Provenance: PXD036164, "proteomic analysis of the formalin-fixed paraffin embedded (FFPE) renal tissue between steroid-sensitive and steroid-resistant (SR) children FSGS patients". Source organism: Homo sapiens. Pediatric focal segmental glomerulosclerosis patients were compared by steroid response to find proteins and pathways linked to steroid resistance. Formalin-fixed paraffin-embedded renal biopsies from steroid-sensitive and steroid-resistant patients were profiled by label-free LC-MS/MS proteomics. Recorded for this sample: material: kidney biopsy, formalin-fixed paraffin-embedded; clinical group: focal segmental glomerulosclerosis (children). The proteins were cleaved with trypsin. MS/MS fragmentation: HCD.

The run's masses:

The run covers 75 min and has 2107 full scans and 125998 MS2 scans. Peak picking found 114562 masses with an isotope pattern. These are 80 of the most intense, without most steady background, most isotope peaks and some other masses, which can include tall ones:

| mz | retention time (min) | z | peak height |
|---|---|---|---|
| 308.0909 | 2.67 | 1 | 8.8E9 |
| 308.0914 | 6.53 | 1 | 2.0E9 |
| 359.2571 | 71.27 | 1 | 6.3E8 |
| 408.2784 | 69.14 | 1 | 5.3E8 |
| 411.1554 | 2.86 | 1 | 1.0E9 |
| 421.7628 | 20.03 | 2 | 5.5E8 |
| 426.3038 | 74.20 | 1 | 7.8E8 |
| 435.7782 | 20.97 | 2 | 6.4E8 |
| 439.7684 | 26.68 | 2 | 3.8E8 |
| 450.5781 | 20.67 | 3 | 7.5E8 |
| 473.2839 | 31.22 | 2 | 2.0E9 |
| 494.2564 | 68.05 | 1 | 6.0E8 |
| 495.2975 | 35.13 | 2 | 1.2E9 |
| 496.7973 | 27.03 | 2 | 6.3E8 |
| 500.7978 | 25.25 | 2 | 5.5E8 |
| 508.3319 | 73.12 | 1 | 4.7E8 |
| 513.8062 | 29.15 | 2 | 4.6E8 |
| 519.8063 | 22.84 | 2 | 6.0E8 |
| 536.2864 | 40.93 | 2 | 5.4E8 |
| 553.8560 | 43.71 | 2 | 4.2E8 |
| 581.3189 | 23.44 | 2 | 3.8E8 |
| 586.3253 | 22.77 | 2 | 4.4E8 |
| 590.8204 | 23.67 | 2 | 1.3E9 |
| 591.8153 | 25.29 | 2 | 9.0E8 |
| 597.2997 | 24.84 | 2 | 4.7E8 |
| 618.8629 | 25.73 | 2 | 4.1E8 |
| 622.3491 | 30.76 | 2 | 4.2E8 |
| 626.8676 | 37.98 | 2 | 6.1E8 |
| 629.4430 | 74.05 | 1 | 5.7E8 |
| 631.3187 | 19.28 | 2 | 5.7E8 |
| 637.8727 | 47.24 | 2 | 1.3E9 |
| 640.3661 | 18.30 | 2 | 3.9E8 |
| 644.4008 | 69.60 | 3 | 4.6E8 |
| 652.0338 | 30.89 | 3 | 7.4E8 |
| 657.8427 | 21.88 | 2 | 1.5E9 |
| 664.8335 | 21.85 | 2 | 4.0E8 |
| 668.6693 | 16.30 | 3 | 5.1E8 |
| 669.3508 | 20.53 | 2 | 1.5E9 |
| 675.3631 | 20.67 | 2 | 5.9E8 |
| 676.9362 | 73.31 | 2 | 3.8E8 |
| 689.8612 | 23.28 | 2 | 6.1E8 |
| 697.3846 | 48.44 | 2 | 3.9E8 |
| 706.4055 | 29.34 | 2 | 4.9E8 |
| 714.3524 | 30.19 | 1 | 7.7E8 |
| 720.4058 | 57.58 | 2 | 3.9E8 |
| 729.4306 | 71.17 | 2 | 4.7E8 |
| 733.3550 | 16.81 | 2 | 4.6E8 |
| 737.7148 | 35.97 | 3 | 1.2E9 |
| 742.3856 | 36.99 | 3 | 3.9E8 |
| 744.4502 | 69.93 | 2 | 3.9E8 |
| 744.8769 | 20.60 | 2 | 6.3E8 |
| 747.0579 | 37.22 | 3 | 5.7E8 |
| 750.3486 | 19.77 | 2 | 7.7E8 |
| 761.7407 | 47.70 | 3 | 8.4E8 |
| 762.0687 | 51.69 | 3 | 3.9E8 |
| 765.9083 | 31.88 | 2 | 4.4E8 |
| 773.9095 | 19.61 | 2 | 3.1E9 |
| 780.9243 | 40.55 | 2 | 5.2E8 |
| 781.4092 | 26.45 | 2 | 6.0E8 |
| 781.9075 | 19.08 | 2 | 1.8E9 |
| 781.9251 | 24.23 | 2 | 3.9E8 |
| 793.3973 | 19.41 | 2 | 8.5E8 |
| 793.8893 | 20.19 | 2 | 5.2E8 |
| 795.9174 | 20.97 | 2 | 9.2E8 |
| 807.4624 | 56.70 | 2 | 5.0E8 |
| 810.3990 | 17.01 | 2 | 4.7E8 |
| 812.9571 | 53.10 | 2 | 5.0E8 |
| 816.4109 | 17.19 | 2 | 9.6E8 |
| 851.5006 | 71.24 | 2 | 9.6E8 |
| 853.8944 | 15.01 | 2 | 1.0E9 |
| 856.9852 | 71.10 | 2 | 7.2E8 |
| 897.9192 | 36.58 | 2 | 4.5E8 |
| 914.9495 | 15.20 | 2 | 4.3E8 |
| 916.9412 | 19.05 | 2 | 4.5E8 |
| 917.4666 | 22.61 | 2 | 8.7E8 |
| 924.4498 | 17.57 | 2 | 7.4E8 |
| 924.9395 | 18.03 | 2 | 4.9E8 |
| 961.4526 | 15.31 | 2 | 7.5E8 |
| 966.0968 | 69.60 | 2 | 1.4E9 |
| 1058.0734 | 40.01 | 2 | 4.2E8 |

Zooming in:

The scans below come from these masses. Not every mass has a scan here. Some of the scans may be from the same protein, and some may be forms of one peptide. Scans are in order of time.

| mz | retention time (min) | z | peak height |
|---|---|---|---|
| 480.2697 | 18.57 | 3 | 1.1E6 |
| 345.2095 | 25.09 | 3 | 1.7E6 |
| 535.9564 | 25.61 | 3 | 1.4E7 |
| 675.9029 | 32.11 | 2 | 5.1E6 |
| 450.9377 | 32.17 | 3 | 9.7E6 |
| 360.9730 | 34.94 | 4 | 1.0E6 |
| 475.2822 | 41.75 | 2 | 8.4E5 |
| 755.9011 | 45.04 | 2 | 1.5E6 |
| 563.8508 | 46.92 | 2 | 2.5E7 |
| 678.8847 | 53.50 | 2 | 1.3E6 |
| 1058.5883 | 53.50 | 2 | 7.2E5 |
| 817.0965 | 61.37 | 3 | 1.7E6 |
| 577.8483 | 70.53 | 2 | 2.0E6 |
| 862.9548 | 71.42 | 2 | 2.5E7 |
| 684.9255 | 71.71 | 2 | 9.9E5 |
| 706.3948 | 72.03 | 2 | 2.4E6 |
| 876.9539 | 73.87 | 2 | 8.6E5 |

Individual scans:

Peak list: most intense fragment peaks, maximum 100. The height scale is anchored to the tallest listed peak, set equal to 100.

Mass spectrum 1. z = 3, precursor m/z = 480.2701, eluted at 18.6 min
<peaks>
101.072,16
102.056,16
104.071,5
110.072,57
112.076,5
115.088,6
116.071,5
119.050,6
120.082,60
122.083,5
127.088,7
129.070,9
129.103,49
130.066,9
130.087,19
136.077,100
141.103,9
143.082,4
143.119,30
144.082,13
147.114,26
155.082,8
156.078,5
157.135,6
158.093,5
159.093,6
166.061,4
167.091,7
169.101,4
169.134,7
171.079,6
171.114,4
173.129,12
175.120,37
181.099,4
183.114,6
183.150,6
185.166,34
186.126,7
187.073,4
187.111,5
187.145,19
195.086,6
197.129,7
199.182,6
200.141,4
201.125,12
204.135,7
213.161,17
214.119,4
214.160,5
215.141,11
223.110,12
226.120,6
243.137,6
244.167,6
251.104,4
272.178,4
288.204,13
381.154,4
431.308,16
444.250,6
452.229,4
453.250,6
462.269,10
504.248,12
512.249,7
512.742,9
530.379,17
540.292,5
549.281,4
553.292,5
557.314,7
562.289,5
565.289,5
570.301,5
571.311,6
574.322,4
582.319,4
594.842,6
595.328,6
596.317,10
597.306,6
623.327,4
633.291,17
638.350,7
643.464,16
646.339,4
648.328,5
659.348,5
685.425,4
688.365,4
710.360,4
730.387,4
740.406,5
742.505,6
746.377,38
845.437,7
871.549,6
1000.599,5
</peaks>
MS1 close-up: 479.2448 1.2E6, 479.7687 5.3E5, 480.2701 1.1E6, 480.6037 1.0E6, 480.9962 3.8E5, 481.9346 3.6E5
Assignments:
147.114 → y_1
742.505 → y_7
871.549 → y_8
1000.599 → y_9
594.842 → y_11++
638.350 → y_12++
251.104 → b_2
129.103 → y_1-H2O
130.087 → y_1-NH3
223.110 → a_2
136.077 → immonium Y
Possible identities:
  YSSTEEVLVAAK(me)K (less likely, 35%)
From: Integrin alpha-1 (ITGA1, P56199), if the peptide is right

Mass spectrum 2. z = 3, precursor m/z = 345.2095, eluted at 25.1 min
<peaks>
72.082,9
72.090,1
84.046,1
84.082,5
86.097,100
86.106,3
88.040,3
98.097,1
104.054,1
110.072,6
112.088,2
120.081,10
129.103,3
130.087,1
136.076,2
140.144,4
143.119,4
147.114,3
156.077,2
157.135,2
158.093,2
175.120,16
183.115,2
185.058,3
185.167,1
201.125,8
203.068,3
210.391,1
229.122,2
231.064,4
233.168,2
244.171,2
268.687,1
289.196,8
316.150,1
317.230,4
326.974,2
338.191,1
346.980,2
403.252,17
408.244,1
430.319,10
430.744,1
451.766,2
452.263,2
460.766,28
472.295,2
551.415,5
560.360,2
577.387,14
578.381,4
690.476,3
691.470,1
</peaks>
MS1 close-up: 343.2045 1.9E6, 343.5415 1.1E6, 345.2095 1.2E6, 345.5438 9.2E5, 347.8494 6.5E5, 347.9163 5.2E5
Assignments:
175.120 → y_1
317.230 → y_2
430.319 → y_3
577.387 → y_4
289.196 → y_4++
690.476 → y_5
403.252 → y_6++
460.766 → y_7++
229.122 → b_2
158.093 → y_1-NH3
560.360 → y_4-NH3
451.766 → y_7-H2O++
201.125 → a_2
316.150 → a_3
203.068 → int(DD-CO)
231.064 → int(DD)
86.097 → immonium L/I
88.040 → immonium D
112.088 → immonium R-NH3
120.081 → immonium F
Possible identities:
  LDDLFLK(me)R (highly likely, 90%)
From: Leucine-rich PPR motif-containing protein, mitochondrial (LRPPRC, P42704)

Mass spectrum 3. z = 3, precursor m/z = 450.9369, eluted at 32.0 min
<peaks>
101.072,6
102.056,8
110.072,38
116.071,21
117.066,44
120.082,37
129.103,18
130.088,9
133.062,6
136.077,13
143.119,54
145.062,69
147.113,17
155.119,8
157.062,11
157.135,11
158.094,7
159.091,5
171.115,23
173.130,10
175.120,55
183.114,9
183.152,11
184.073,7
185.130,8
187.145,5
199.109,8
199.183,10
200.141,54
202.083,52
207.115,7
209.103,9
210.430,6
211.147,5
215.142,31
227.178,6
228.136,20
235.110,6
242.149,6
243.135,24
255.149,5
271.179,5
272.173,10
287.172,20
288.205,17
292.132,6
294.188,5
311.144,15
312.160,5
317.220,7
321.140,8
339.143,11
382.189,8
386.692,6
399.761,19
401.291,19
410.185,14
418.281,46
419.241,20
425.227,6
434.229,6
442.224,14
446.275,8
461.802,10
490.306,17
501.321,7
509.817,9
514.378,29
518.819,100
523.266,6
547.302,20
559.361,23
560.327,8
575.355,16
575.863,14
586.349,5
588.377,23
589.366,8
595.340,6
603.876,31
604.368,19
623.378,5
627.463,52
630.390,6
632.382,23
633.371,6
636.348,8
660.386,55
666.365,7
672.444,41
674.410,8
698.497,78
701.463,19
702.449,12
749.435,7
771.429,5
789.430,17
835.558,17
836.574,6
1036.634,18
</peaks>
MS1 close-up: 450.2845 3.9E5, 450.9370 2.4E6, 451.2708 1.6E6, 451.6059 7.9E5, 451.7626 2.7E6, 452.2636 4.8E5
Assignments:
175.120 → y_1
288.205 → y_2
401.291 → y_3
514.378 → y_4
627.463 → y_5
698.497 → y_6
835.558 → y_7
418.281 → y_7++
461.802 → y_8++
490.306 → y_9++
1036.634 → y_10
518.819 → y_10++
575.355 → y_11++
603.876 → y_12++
632.382 → y_13++
145.062 → b_2
202.083 → b_3
158.094 → y_1-NH3
271.179 → y_2-NH3
509.817 → y_10-H2O++
623.378 → y_13-H2O++
184.073 → b_3-H2O
117.066 → a_2
143.119 → int(GL-CO)
157.135 → int(AL-CO)
171.115 → int(GL)
185.130 → int(AL)
199.183 → int(LL-CO)
209.103 → int(HA)
227.178 → int(LL)
228.136 → int(GGL)
339.143 → int(GGSH)
110.072 → immonium H
Possible identities:
  SGGLGGSHALLLLR (almost certain, 99%)
From: Leucine-rich PPR motif-containing protein, mitochondrial (LRPPRC, P42704)

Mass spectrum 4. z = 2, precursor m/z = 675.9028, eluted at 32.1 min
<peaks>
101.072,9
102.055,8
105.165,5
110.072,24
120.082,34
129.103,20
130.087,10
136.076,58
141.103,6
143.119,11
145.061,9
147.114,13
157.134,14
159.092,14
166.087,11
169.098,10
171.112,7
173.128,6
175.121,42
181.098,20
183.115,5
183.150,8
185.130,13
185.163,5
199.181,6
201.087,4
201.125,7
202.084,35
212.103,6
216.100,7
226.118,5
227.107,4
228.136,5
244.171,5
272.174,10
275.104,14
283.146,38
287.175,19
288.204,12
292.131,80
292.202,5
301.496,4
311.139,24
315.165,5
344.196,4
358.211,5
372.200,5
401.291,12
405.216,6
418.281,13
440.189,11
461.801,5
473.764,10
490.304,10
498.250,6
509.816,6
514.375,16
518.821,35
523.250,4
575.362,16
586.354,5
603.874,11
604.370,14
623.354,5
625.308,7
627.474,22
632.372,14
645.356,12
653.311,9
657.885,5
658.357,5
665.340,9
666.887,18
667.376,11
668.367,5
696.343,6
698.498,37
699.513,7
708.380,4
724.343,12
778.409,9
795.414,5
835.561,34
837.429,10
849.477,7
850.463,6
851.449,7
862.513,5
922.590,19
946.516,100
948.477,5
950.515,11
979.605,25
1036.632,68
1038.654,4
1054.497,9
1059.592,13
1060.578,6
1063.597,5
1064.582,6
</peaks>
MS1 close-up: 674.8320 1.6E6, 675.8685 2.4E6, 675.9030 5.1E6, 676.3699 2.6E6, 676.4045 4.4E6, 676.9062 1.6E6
The same neutral mass as scan 3, at another charge and at about the same time. Shared peaks include that scan's y_7, y_7++, y_8++, y_9++, y_10, y_10++, y_11++ and y_12++.
Assignments:
175.121 → y_1
288.204 → y_2
401.291 → y_3
514.375 → y_4
698.498 → y_6
835.561 → y_7
418.281 → y_7++
922.590 → y_8
461.801 → y_8++
979.605 → y_9
490.304 → y_9++
1036.632 → y_10
518.821 → y_10++
575.362 → y_11++
603.874 → y_12++
145.061 → b_2
202.084 → b_3
315.165 → b_4
653.311 → b_8
724.343 → b_9
837.429 → b_10
950.515 → b_11
1063.597 → b_12
509.816 → y_10-H2O++
287.175 → a_4
625.308 → a_8
696.343 → a_9
666.887 → prec-H2O++
228.136 → int(GGL)
110.072 → immonium H
604.370 → y_12++ isotope
Possible identities:
  SGGLGGSHALLLLR (almost certain, 99%)
From: Leucine-rich PPR motif-containing protein, mitochondrial (LRPPRC, P42704)

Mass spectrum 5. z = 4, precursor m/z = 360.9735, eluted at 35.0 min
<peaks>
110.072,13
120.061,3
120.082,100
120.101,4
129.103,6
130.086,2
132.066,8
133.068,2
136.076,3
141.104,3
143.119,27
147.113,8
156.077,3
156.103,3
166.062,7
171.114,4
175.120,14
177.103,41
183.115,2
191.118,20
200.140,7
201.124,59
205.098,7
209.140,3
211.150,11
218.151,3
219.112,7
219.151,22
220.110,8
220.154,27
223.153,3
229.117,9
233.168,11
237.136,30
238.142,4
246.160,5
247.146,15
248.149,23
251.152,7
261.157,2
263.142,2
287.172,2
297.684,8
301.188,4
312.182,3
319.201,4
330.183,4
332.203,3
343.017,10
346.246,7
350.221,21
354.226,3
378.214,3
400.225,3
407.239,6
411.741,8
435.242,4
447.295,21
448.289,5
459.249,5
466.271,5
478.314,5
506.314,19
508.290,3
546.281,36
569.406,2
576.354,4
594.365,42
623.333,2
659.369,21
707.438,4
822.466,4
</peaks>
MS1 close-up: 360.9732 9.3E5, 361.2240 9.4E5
Assignments: nothing assigned
Possible identities: no peptide assigned

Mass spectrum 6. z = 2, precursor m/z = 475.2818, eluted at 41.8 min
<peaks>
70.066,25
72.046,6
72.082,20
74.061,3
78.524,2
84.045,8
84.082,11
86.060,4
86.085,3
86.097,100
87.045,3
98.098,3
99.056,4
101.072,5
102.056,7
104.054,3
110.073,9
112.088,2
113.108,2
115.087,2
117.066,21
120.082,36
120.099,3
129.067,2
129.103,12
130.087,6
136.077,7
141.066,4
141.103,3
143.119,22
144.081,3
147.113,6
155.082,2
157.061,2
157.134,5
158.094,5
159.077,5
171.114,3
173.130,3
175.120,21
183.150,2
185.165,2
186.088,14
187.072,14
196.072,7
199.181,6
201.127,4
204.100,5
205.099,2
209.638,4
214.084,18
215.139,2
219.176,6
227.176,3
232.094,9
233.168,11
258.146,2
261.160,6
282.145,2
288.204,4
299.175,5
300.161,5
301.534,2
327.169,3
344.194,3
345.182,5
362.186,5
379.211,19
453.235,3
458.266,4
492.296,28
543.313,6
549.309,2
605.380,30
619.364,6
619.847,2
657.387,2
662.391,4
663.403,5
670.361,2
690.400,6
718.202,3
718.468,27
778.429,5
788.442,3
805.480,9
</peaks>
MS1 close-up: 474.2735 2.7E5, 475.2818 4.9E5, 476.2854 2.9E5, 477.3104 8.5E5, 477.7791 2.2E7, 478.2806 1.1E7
Assignments:
175.120 → y_1
379.211 → y_3
492.296 → y_4
605.380 → y_5
718.468 → y_6
232.094 → b_2
345.182 → b_3
458.266 → b_4
158.094 → y_1-NH3
362.186 → y_3-NH3
214.084 → b_2-H2O
327.169 → b_3-H2O
117.066 → a_1
204.100 → a_2
143.119 → int(LG-CO)
171.114 → int(LG)
199.181 → int(LL-CO)
205.099 → int(GF)
227.176 → int(LL)
86.097 → immonium L/I
112.088 → immonium R-NH3
120.082 → immonium F
Possible identities:
  (cam)-SSLLLGFR (more likely than not, 70%)
From: Leucine-rich PPR motif-containing protein, mitochondrial (LRPPRC, P42704), if the peptide is right

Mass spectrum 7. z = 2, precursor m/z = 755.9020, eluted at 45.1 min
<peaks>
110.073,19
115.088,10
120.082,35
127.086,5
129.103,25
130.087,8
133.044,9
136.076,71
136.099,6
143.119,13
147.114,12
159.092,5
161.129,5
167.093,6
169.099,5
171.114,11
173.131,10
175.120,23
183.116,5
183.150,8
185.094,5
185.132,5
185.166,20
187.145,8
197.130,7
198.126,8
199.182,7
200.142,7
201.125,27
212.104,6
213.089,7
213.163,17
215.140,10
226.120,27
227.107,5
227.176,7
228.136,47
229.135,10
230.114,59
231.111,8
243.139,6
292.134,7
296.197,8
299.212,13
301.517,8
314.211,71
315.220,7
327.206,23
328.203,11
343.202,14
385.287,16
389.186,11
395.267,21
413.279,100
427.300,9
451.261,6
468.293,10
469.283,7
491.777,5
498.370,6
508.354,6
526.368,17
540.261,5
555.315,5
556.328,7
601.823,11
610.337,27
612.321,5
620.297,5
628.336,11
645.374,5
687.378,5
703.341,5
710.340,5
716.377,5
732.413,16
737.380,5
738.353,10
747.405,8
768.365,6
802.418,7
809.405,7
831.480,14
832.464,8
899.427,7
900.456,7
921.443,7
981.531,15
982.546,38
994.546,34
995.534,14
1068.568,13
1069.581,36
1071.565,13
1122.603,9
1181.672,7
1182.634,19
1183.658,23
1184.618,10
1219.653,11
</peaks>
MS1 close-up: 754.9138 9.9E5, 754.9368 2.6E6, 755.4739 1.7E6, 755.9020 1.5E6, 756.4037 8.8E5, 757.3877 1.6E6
Assignments:
147.114 → y_1
645.374 → y_5
732.413 → y_6
831.480 → y_7
994.546 → y_8
1122.603 → y_9
1219.653 → y_10
610.337 → y_10++
292.134 → b_3
389.186 → b_4
129.103 → y_1-H2O
130.087 → y_1-NH3
601.823 → y_10-NH3++
136.076 → immonium Y
Possible identities:
  AGYPQYVSE(me)ILEK (less likely, 35%)
  AGYPQYVSEILE(me)K (less likely, 35%)
The site of the modification is ambiguous.
From: Leucine-rich PPR motif-containing protein, mitochondrial (LRPPRC, P42704), if the peptide is right

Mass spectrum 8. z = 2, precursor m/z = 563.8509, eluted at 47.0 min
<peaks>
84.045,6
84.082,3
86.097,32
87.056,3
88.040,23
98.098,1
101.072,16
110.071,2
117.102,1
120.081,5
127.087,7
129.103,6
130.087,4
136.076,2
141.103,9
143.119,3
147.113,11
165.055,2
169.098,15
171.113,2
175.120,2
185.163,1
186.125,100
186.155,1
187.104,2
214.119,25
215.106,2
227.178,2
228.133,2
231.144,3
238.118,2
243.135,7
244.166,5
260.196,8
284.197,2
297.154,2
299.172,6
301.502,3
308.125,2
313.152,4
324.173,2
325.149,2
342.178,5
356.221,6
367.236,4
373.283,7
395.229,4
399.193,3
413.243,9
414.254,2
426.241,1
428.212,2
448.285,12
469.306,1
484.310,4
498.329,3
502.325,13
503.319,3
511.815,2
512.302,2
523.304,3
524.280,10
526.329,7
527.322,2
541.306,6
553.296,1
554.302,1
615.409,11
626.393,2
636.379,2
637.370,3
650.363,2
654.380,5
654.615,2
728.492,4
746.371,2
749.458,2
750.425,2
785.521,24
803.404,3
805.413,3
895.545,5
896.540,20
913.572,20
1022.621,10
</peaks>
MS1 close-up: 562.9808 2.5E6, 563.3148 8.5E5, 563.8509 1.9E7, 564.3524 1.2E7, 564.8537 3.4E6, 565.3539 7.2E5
Assignments:
147.113 → y_1
260.196 → y_2
373.283 → y_3
502.325 → y_4
615.409 → y_5
728.492 → y_6
785.521 → y_7
913.572 → y_8
214.119 → b_2
342.178 → b_3
399.193 → b_4
129.103 → y_1-H2O
130.087 → y_1-NH3
484.310 → y_4-H2O
896.540 → y_8-NH3
448.285 → y_8-H2O++
325.149 → b_3-NH3
87.056 → a_1
186.125 → a_2
143.119 → int(GI-CO)
171.113 → int(GI)
227.178 → int(II)
228.133 → int(VQ)
243.135 → int(IE)
284.197 → int(GII)
299.172 → int(QGI)
356.221 → int(IIE)
413.243 → int(GIIE)
469.306 → int(IIEI)
84.045 → immonium E-H2O
84.082 → immonium K-NH3
86.097 → immonium L/I
101.072 → immonium Q
Possible identities:
  NVQGIIEILK (almost certain, 99%)
From: Leucine-rich PPR motif-containing protein, mitochondrial (LRPPRC, P42704)

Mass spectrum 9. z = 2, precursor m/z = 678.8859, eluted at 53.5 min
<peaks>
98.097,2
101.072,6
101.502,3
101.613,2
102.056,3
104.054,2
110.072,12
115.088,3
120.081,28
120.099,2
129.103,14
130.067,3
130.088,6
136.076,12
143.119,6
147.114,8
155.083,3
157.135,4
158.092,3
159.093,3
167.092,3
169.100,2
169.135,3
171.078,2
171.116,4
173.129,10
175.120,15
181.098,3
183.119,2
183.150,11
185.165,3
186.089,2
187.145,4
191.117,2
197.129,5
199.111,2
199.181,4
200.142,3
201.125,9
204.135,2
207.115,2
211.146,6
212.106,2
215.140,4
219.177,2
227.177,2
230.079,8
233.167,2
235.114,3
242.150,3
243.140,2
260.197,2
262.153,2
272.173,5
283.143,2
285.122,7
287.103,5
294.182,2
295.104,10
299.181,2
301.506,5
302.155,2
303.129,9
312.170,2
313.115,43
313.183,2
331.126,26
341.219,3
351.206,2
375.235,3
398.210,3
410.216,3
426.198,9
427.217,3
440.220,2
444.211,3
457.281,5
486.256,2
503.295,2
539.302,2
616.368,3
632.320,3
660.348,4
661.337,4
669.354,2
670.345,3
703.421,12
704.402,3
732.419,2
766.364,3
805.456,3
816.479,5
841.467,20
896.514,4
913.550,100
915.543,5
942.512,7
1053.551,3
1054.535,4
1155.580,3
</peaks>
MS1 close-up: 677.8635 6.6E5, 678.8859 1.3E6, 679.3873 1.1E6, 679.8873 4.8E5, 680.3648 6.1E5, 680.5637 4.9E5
Assignments:
175.120 → y_1
375.235 → y_3
503.295 → y_4
616.368 → y_5
703.421 → y_6
816.479 → y_7
913.550 → y_8
457.281 → y_8++
230.079 → b_2
331.126 → b_3
444.211 → b_4
158.092 → y_1-NH3
896.514 → y_8-NH3
313.115 → b_3-H2O
426.198 → b_4-H2O
303.129 → a_3
173.129 → int(IS-CO)
183.150 → int(LP-CO)
187.145 → int(TL-CO)
197.129 → int(TL-H2O)
201.125 → int(IS)
211.146 → int(LP)
215.140 → int(TL)
242.150 → int(LQ)
101.072 → immonium Q
Possible identities:
  (fo)-SNTLPISLQSIR (highly likely, 85%)
From: Leucine-rich PPR motif-containing protein, mitochondrial (LRPPRC, P42704)

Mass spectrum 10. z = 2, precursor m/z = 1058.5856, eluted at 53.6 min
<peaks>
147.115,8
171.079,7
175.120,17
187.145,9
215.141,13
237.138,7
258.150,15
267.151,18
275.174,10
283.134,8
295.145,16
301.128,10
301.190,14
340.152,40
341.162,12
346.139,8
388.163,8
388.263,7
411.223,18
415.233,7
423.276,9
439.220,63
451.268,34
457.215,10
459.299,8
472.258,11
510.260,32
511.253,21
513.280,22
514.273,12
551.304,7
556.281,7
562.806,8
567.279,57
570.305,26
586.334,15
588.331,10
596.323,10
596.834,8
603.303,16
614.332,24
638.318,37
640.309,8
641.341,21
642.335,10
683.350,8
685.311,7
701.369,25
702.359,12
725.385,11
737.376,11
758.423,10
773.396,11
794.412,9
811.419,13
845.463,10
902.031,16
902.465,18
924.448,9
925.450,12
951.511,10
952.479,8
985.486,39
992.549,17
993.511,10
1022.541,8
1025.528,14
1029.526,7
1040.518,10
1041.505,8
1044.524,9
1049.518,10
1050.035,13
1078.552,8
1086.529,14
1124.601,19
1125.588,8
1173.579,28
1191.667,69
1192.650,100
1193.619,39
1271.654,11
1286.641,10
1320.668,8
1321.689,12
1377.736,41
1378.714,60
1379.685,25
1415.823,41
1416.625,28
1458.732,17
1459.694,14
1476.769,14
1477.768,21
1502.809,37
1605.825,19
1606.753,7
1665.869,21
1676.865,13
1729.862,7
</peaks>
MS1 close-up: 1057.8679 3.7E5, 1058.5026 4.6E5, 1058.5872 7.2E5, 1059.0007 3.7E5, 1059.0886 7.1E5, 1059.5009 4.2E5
Assignments:
147.115 → y_1
275.174 → y_2
388.263 → y_3
459.299 → y_4
588.331 → y_5
845.463 → y_8
992.549 → y_9
1502.809 → y_14
1665.869 → y_15
951.511 → y_17++
215.141 → b_2
451.268 → b_4
614.332 → b_5
701.369 → b_6
1025.528 → b_9
513.280 → b_9++
1124.601 → b_10
562.806 → b_10++
1271.654 → b_11
596.323 → b_5-H2O
683.350 → b_6-H2O
187.145 → a_2
423.276 → a_4
586.334 → a_5
Possible identities:
  TIVHYSPNLVFSGIEAIQK (almost certain, 99%)
From: Integrin alpha-1 (ITGA1, P56199)

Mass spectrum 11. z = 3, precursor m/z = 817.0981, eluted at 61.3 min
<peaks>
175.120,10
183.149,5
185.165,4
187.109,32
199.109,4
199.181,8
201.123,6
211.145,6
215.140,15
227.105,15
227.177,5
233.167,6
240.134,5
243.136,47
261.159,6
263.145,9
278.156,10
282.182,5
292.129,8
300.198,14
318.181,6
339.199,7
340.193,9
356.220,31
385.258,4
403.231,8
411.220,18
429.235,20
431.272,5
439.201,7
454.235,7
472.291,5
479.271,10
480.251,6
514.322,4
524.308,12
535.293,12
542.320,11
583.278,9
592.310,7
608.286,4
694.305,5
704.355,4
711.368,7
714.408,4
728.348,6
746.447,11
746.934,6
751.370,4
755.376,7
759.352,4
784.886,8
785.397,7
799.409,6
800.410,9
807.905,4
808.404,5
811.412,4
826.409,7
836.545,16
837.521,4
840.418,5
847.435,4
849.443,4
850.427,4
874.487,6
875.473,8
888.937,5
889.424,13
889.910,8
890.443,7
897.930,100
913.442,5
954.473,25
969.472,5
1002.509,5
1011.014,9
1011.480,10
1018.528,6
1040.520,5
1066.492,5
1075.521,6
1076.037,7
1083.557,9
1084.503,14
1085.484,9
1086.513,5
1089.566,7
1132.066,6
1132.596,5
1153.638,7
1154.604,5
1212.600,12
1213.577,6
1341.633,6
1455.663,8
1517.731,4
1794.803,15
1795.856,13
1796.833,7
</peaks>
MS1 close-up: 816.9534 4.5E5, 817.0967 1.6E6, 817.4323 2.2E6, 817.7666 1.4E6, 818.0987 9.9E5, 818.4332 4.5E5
Assignments:
278.156 → y_2
592.310 → y_5
755.376 → y_6
826.409 → y_7
1084.503 → y_9
1212.600 → y_10
1341.633 → y_11
1455.663 → y_12
728.348 → y_12++
784.886 → y_13++
897.930 → y_15++
954.473 → y_16++
1011.014 → y_17++
1075.521 → y_18++
1132.066 → y_19++
187.109 → b_2
429.235 → b_4
542.320 → b_5
808.404 → y_7-H2O
1066.492 → y_9-H2O
888.937 → y_15-H2O++
889.424 → y_15-NH3++
1002.509 → y_17-NH3++
282.182 → b_3-H2O
411.220 → b_4-H2O
524.308 → b_5-H2O
514.322 → a_5
811.412 → prec-NH3+++
356.220 → int(LEL)
711.368 → int(PELNEK)
Possible identities:
  SVLELIPELNEKEEAYNSLMK (almost certain, 99%)
From: Leucine-rich PPR motif-containing protein, mitochondrial (LRPPRC, P42704)

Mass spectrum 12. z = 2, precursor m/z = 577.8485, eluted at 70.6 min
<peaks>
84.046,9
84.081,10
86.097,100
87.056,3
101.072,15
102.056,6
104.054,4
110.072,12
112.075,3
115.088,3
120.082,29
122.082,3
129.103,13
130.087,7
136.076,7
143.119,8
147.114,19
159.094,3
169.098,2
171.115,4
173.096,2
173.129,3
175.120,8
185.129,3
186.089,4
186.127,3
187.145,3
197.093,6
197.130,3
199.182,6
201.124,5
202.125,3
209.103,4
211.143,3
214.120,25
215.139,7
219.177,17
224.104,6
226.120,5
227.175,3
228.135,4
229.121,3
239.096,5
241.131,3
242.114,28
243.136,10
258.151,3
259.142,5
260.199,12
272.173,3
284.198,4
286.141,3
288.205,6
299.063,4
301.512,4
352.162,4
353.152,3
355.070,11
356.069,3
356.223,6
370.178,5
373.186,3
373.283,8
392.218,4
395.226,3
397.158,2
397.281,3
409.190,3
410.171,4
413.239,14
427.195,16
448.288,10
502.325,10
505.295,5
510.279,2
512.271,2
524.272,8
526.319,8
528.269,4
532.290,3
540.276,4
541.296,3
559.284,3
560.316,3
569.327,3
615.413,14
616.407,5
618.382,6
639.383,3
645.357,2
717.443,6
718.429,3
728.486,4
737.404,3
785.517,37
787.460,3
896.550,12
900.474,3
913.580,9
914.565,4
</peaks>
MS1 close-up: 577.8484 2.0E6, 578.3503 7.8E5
Against scan 8, the neutral mass is about 28.00 Da heavier. Recurring here: that scan's y_1, y_2, y_3, y_4, y_5, y_6, y_7 and y_8. Moved by the same mass: scan 8's b_2 to 242.114, b_3 to 370.178, b_4 to 427.195.
Assignments:
147.114 → y_1
260.199 → y_2
373.283 → y_3
502.325 → y_4
615.413 → y_5
728.486 → y_6
785.517 → y_7
913.580 → y_8
242.114 → b_2
370.178 → b_3
427.195 → b_4
540.276 → b_5
129.103 → y_1-H2O
130.087 → y_1-NH3
896.550 → y_8-NH3
448.288 → y_8-H2O++
224.104 → b_2-H2O
352.162 → b_3-H2O
353.152 → b_3-NH3
409.190 → b_4-H2O
410.171 → b_4-NH3
214.120 → a_2
569.327 → prec-NH3++
143.119 → int(GI-CO)
171.115 → int(GI)
186.089 → int(QG)
199.182 → int(II-CO)
215.139 → int(IE-CO)
227.175 → int(II)
228.135 → int(VQ)
243.136 → int(IE)
284.198 → int(GII)
413.239 → int(GIIE)
84.046 → immonium E-H2O
84.081 → immonium K-NH3
86.097 → immonium L/I
87.056 → immonium N
101.072 → immonium Q
102.056 → immonium E
Possible identities:
  (fo)-NVQGIIEILK (highly likely, 85%)
From: Leucine-rich PPR motif-containing protein, mitochondrial (LRPPRC, P42704)

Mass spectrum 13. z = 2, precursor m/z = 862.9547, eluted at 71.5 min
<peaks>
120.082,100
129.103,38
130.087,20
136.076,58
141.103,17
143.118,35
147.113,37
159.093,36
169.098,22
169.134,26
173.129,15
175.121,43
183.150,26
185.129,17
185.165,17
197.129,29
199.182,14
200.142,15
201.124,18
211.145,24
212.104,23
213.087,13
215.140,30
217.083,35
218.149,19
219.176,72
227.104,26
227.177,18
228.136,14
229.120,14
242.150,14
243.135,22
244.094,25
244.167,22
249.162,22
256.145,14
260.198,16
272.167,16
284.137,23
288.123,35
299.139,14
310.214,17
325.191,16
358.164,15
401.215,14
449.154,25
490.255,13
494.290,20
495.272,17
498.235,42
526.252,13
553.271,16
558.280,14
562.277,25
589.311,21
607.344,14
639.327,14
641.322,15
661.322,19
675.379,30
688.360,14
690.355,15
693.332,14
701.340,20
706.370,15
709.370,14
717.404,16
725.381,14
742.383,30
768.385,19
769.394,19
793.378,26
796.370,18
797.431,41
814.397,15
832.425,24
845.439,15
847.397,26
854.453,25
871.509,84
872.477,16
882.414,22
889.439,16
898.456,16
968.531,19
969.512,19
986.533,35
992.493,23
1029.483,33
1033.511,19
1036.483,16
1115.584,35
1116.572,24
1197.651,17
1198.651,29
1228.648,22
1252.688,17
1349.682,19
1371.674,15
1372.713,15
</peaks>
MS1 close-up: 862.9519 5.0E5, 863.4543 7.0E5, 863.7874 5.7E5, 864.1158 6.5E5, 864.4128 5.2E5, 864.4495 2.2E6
Assignments:
147.113 → y_1
260.198 → y_2
494.290 → y_4
968.531 → y_8
1252.688 → y_11
217.083 → b_2
288.123 → b_3
129.103 → y_1-H2O
130.087 → y_1-NH3
120.082 → immonium F
Possible identities:
  SEAANGNLDFVLSFLK (highly likely, 90%)
From: Leucine-rich PPR motif-containing protein, mitochondrial (LRPPRC, P42704)

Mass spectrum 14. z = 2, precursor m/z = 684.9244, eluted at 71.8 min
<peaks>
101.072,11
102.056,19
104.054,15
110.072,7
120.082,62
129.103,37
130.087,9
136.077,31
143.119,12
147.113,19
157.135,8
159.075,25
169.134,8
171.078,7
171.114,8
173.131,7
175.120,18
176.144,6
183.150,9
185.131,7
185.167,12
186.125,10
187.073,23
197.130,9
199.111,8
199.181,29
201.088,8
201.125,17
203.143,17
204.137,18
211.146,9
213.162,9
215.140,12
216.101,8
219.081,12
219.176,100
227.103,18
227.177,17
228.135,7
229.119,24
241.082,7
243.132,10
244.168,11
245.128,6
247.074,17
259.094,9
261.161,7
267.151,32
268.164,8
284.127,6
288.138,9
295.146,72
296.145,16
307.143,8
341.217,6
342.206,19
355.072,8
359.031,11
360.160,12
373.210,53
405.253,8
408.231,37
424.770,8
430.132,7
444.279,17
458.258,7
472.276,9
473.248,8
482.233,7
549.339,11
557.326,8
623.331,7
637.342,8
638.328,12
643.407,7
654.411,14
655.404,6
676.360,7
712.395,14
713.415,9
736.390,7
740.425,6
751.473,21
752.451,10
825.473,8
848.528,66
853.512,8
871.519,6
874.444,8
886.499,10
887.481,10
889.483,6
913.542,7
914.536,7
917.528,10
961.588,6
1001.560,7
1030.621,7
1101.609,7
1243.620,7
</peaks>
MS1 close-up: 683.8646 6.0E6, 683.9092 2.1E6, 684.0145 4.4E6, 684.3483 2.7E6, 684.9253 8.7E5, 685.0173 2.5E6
Assignments:
147.113 → y_1
444.279 → y_4
654.411 → y_6
751.473 → y_7
848.528 → y_8
424.770 → y_8++
295.146 → b_2
408.231 → b_3
129.103 → y_1-H2O
130.087 → y_1-NH3
267.151 → a_2
405.253 → int(LPPP)
120.082 → immonium F
Possible identities:
  FFLLPPPLPSLK (almost certain, 99%)
From: Protein SERAC1 (SERAC1, Q96JX3)

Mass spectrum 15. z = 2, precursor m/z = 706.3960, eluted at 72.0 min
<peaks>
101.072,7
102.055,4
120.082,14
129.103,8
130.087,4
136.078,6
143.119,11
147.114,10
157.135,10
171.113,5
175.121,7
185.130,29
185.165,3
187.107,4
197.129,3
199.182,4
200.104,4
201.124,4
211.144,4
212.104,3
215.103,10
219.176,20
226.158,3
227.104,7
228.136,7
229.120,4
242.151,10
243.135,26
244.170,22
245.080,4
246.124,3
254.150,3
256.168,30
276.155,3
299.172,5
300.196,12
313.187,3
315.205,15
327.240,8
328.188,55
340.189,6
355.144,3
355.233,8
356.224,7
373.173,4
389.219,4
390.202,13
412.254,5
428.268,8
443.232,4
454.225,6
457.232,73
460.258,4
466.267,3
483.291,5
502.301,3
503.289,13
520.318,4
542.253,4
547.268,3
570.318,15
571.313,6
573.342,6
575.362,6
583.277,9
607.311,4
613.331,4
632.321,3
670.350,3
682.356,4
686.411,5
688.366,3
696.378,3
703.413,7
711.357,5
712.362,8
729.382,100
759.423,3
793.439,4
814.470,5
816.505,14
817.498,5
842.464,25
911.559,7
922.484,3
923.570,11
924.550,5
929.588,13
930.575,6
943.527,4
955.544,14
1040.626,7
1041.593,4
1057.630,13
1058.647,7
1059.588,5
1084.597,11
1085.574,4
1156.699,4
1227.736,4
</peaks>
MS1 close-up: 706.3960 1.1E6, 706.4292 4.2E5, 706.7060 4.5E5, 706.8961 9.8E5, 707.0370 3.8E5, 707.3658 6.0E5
Assignments:
147.114 → y_1
276.155 → y_2
390.202 → y_3
503.289 → y_4
632.321 → y_5
729.382 → y_6
842.464 → y_7
955.544 → y_8
1084.597 → y_9
215.103 → b_2
328.188 → b_3
457.232 → b_4
570.318 → b_5
129.103 → y_1-H2O
130.087 → y_1-NH3
373.173 → y_3-NH3
712.362 → y_6-NH3
187.107 → a_2
300.196 → a_3
211.144 → int(IP)
227.104 → int(PE)
228.136 → int(LN)
243.135 → int(LE)
340.189 → int(IPE)
583.277 → int(PELNE)
102.055 → immonium E
Possible identities:
  (fo)-SVLELIPELNEK (highly likely, 90%)
From: Leucine-rich PPR motif-containing protein, mitochondrial (LRPPRC, P42704)

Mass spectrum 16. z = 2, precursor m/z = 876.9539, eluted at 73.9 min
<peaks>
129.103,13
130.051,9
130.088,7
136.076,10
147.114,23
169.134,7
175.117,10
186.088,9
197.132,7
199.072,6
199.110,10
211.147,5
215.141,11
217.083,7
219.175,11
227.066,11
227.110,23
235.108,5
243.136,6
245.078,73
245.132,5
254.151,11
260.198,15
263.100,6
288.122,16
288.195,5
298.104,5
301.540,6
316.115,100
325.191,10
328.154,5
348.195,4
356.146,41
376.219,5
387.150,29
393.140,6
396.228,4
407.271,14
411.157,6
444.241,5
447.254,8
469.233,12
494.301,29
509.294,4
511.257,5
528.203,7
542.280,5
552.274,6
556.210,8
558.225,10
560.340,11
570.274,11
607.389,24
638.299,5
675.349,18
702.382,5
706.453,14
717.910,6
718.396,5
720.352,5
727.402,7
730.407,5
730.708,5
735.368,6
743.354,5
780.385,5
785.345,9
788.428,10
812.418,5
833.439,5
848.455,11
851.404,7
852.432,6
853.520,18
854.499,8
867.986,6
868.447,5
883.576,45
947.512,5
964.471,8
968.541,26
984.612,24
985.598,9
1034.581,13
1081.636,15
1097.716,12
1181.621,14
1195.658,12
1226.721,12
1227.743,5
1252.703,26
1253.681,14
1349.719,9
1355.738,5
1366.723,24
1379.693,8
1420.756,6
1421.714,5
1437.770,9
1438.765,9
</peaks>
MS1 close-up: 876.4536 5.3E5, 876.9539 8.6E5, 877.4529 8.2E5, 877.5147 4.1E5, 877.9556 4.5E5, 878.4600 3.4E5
Relative to scan 13, this peptide measures about 28.00 Da heavier. Recurring here: scan 13's y_1, y_2, y_4, y_8 and y_11. Moved by the same mass: that scan's b_2 to 245.078, b_3 to 316.115.
Assignments:
147.114 → y_1
260.198 → y_2
407.271 → y_3
494.301 → y_4
607.389 → y_5
706.453 → y_6
853.520 → y_7
968.541 → y_8
1081.636 → y_9
1195.658 → y_10
1252.703 → y_11
1366.723 → y_12
1437.770 → y_13
245.078 → b_2
316.115 → b_3
387.150 → b_4
558.225 → b_6
785.345 → b_8
129.103 → y_1-H2O
130.088 → y_1-NH3
1349.719 → y_12-NH3
675.349 → y_12-NH3++
1420.756 → y_13-NH3
227.066 → b_2-H2O
298.104 → b_3-H2O
217.083 → a_2
288.122 → a_3
868.447 → prec-NH3++
186.088 → int(AN)
235.108 → int(SF)
348.195 → int(LSF)
1438.765 → y_13 isotope
Possible identities:
  (fo)-SEAANGNLDFVLSFLK (highly likely, 85%)
From: Leucine-rich PPR motif-containing protein, mitochondrial (LRPPRC, P42704)

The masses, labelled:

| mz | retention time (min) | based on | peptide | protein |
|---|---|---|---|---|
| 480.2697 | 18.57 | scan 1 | YSSTEEVLVAAK(me)K (only a guess) | ITGA1, if the peptide is right |
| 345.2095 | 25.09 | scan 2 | LDDLFLK(me)R | LRPPRC |
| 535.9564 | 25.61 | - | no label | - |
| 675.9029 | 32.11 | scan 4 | SGGLGGSHALLLLR | LRPPRC |
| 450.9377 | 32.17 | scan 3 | SGGLGGSHALLLLR | LRPPRC |
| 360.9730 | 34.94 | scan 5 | no label | - |
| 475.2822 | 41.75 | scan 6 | (cam)-SSLLLGFR (uncertain) | LRPPRC, if the peptide is right |
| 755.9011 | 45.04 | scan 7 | AGYPQYVSE(me)ILEK (only a guess) | LRPPRC, if the peptide is right |
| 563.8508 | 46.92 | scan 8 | NVQGIIEILK | LRPPRC |
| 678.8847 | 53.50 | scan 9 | (fo)-SNTLPISLQSIR | LRPPRC |
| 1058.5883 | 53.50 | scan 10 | TIVHYSPNLVFSGIEAIQK | ITGA1 |
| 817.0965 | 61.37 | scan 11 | SVLELIPELNEKEEAYNSLMK | LRPPRC |
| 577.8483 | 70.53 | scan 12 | (fo)-NVQGIIEILK | LRPPRC |
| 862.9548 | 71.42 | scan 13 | SEAANGNLDFVLSFLK | LRPPRC |
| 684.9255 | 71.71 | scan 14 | FFLLPPPLPSLK | SERAC1 |
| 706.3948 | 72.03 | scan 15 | (fo)-SVLELIPELNEK | LRPPRC |
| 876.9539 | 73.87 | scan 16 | (fo)-SEAANGNLDFVLSFLK | LRPPRC |

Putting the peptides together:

- Scans 2, 3, 4, 8, 9, 11, 12, 13, 15 and 16: 7 peptides of Leucine-rich PPR motif-containing protein, mitochondrial (LRPPRC, P42704). These scans cover residues 115-128, 454-463, 514-541, 1306-1326 and 1351-1358 of its 1394 residues. Scans 6 and 7 may belong here too.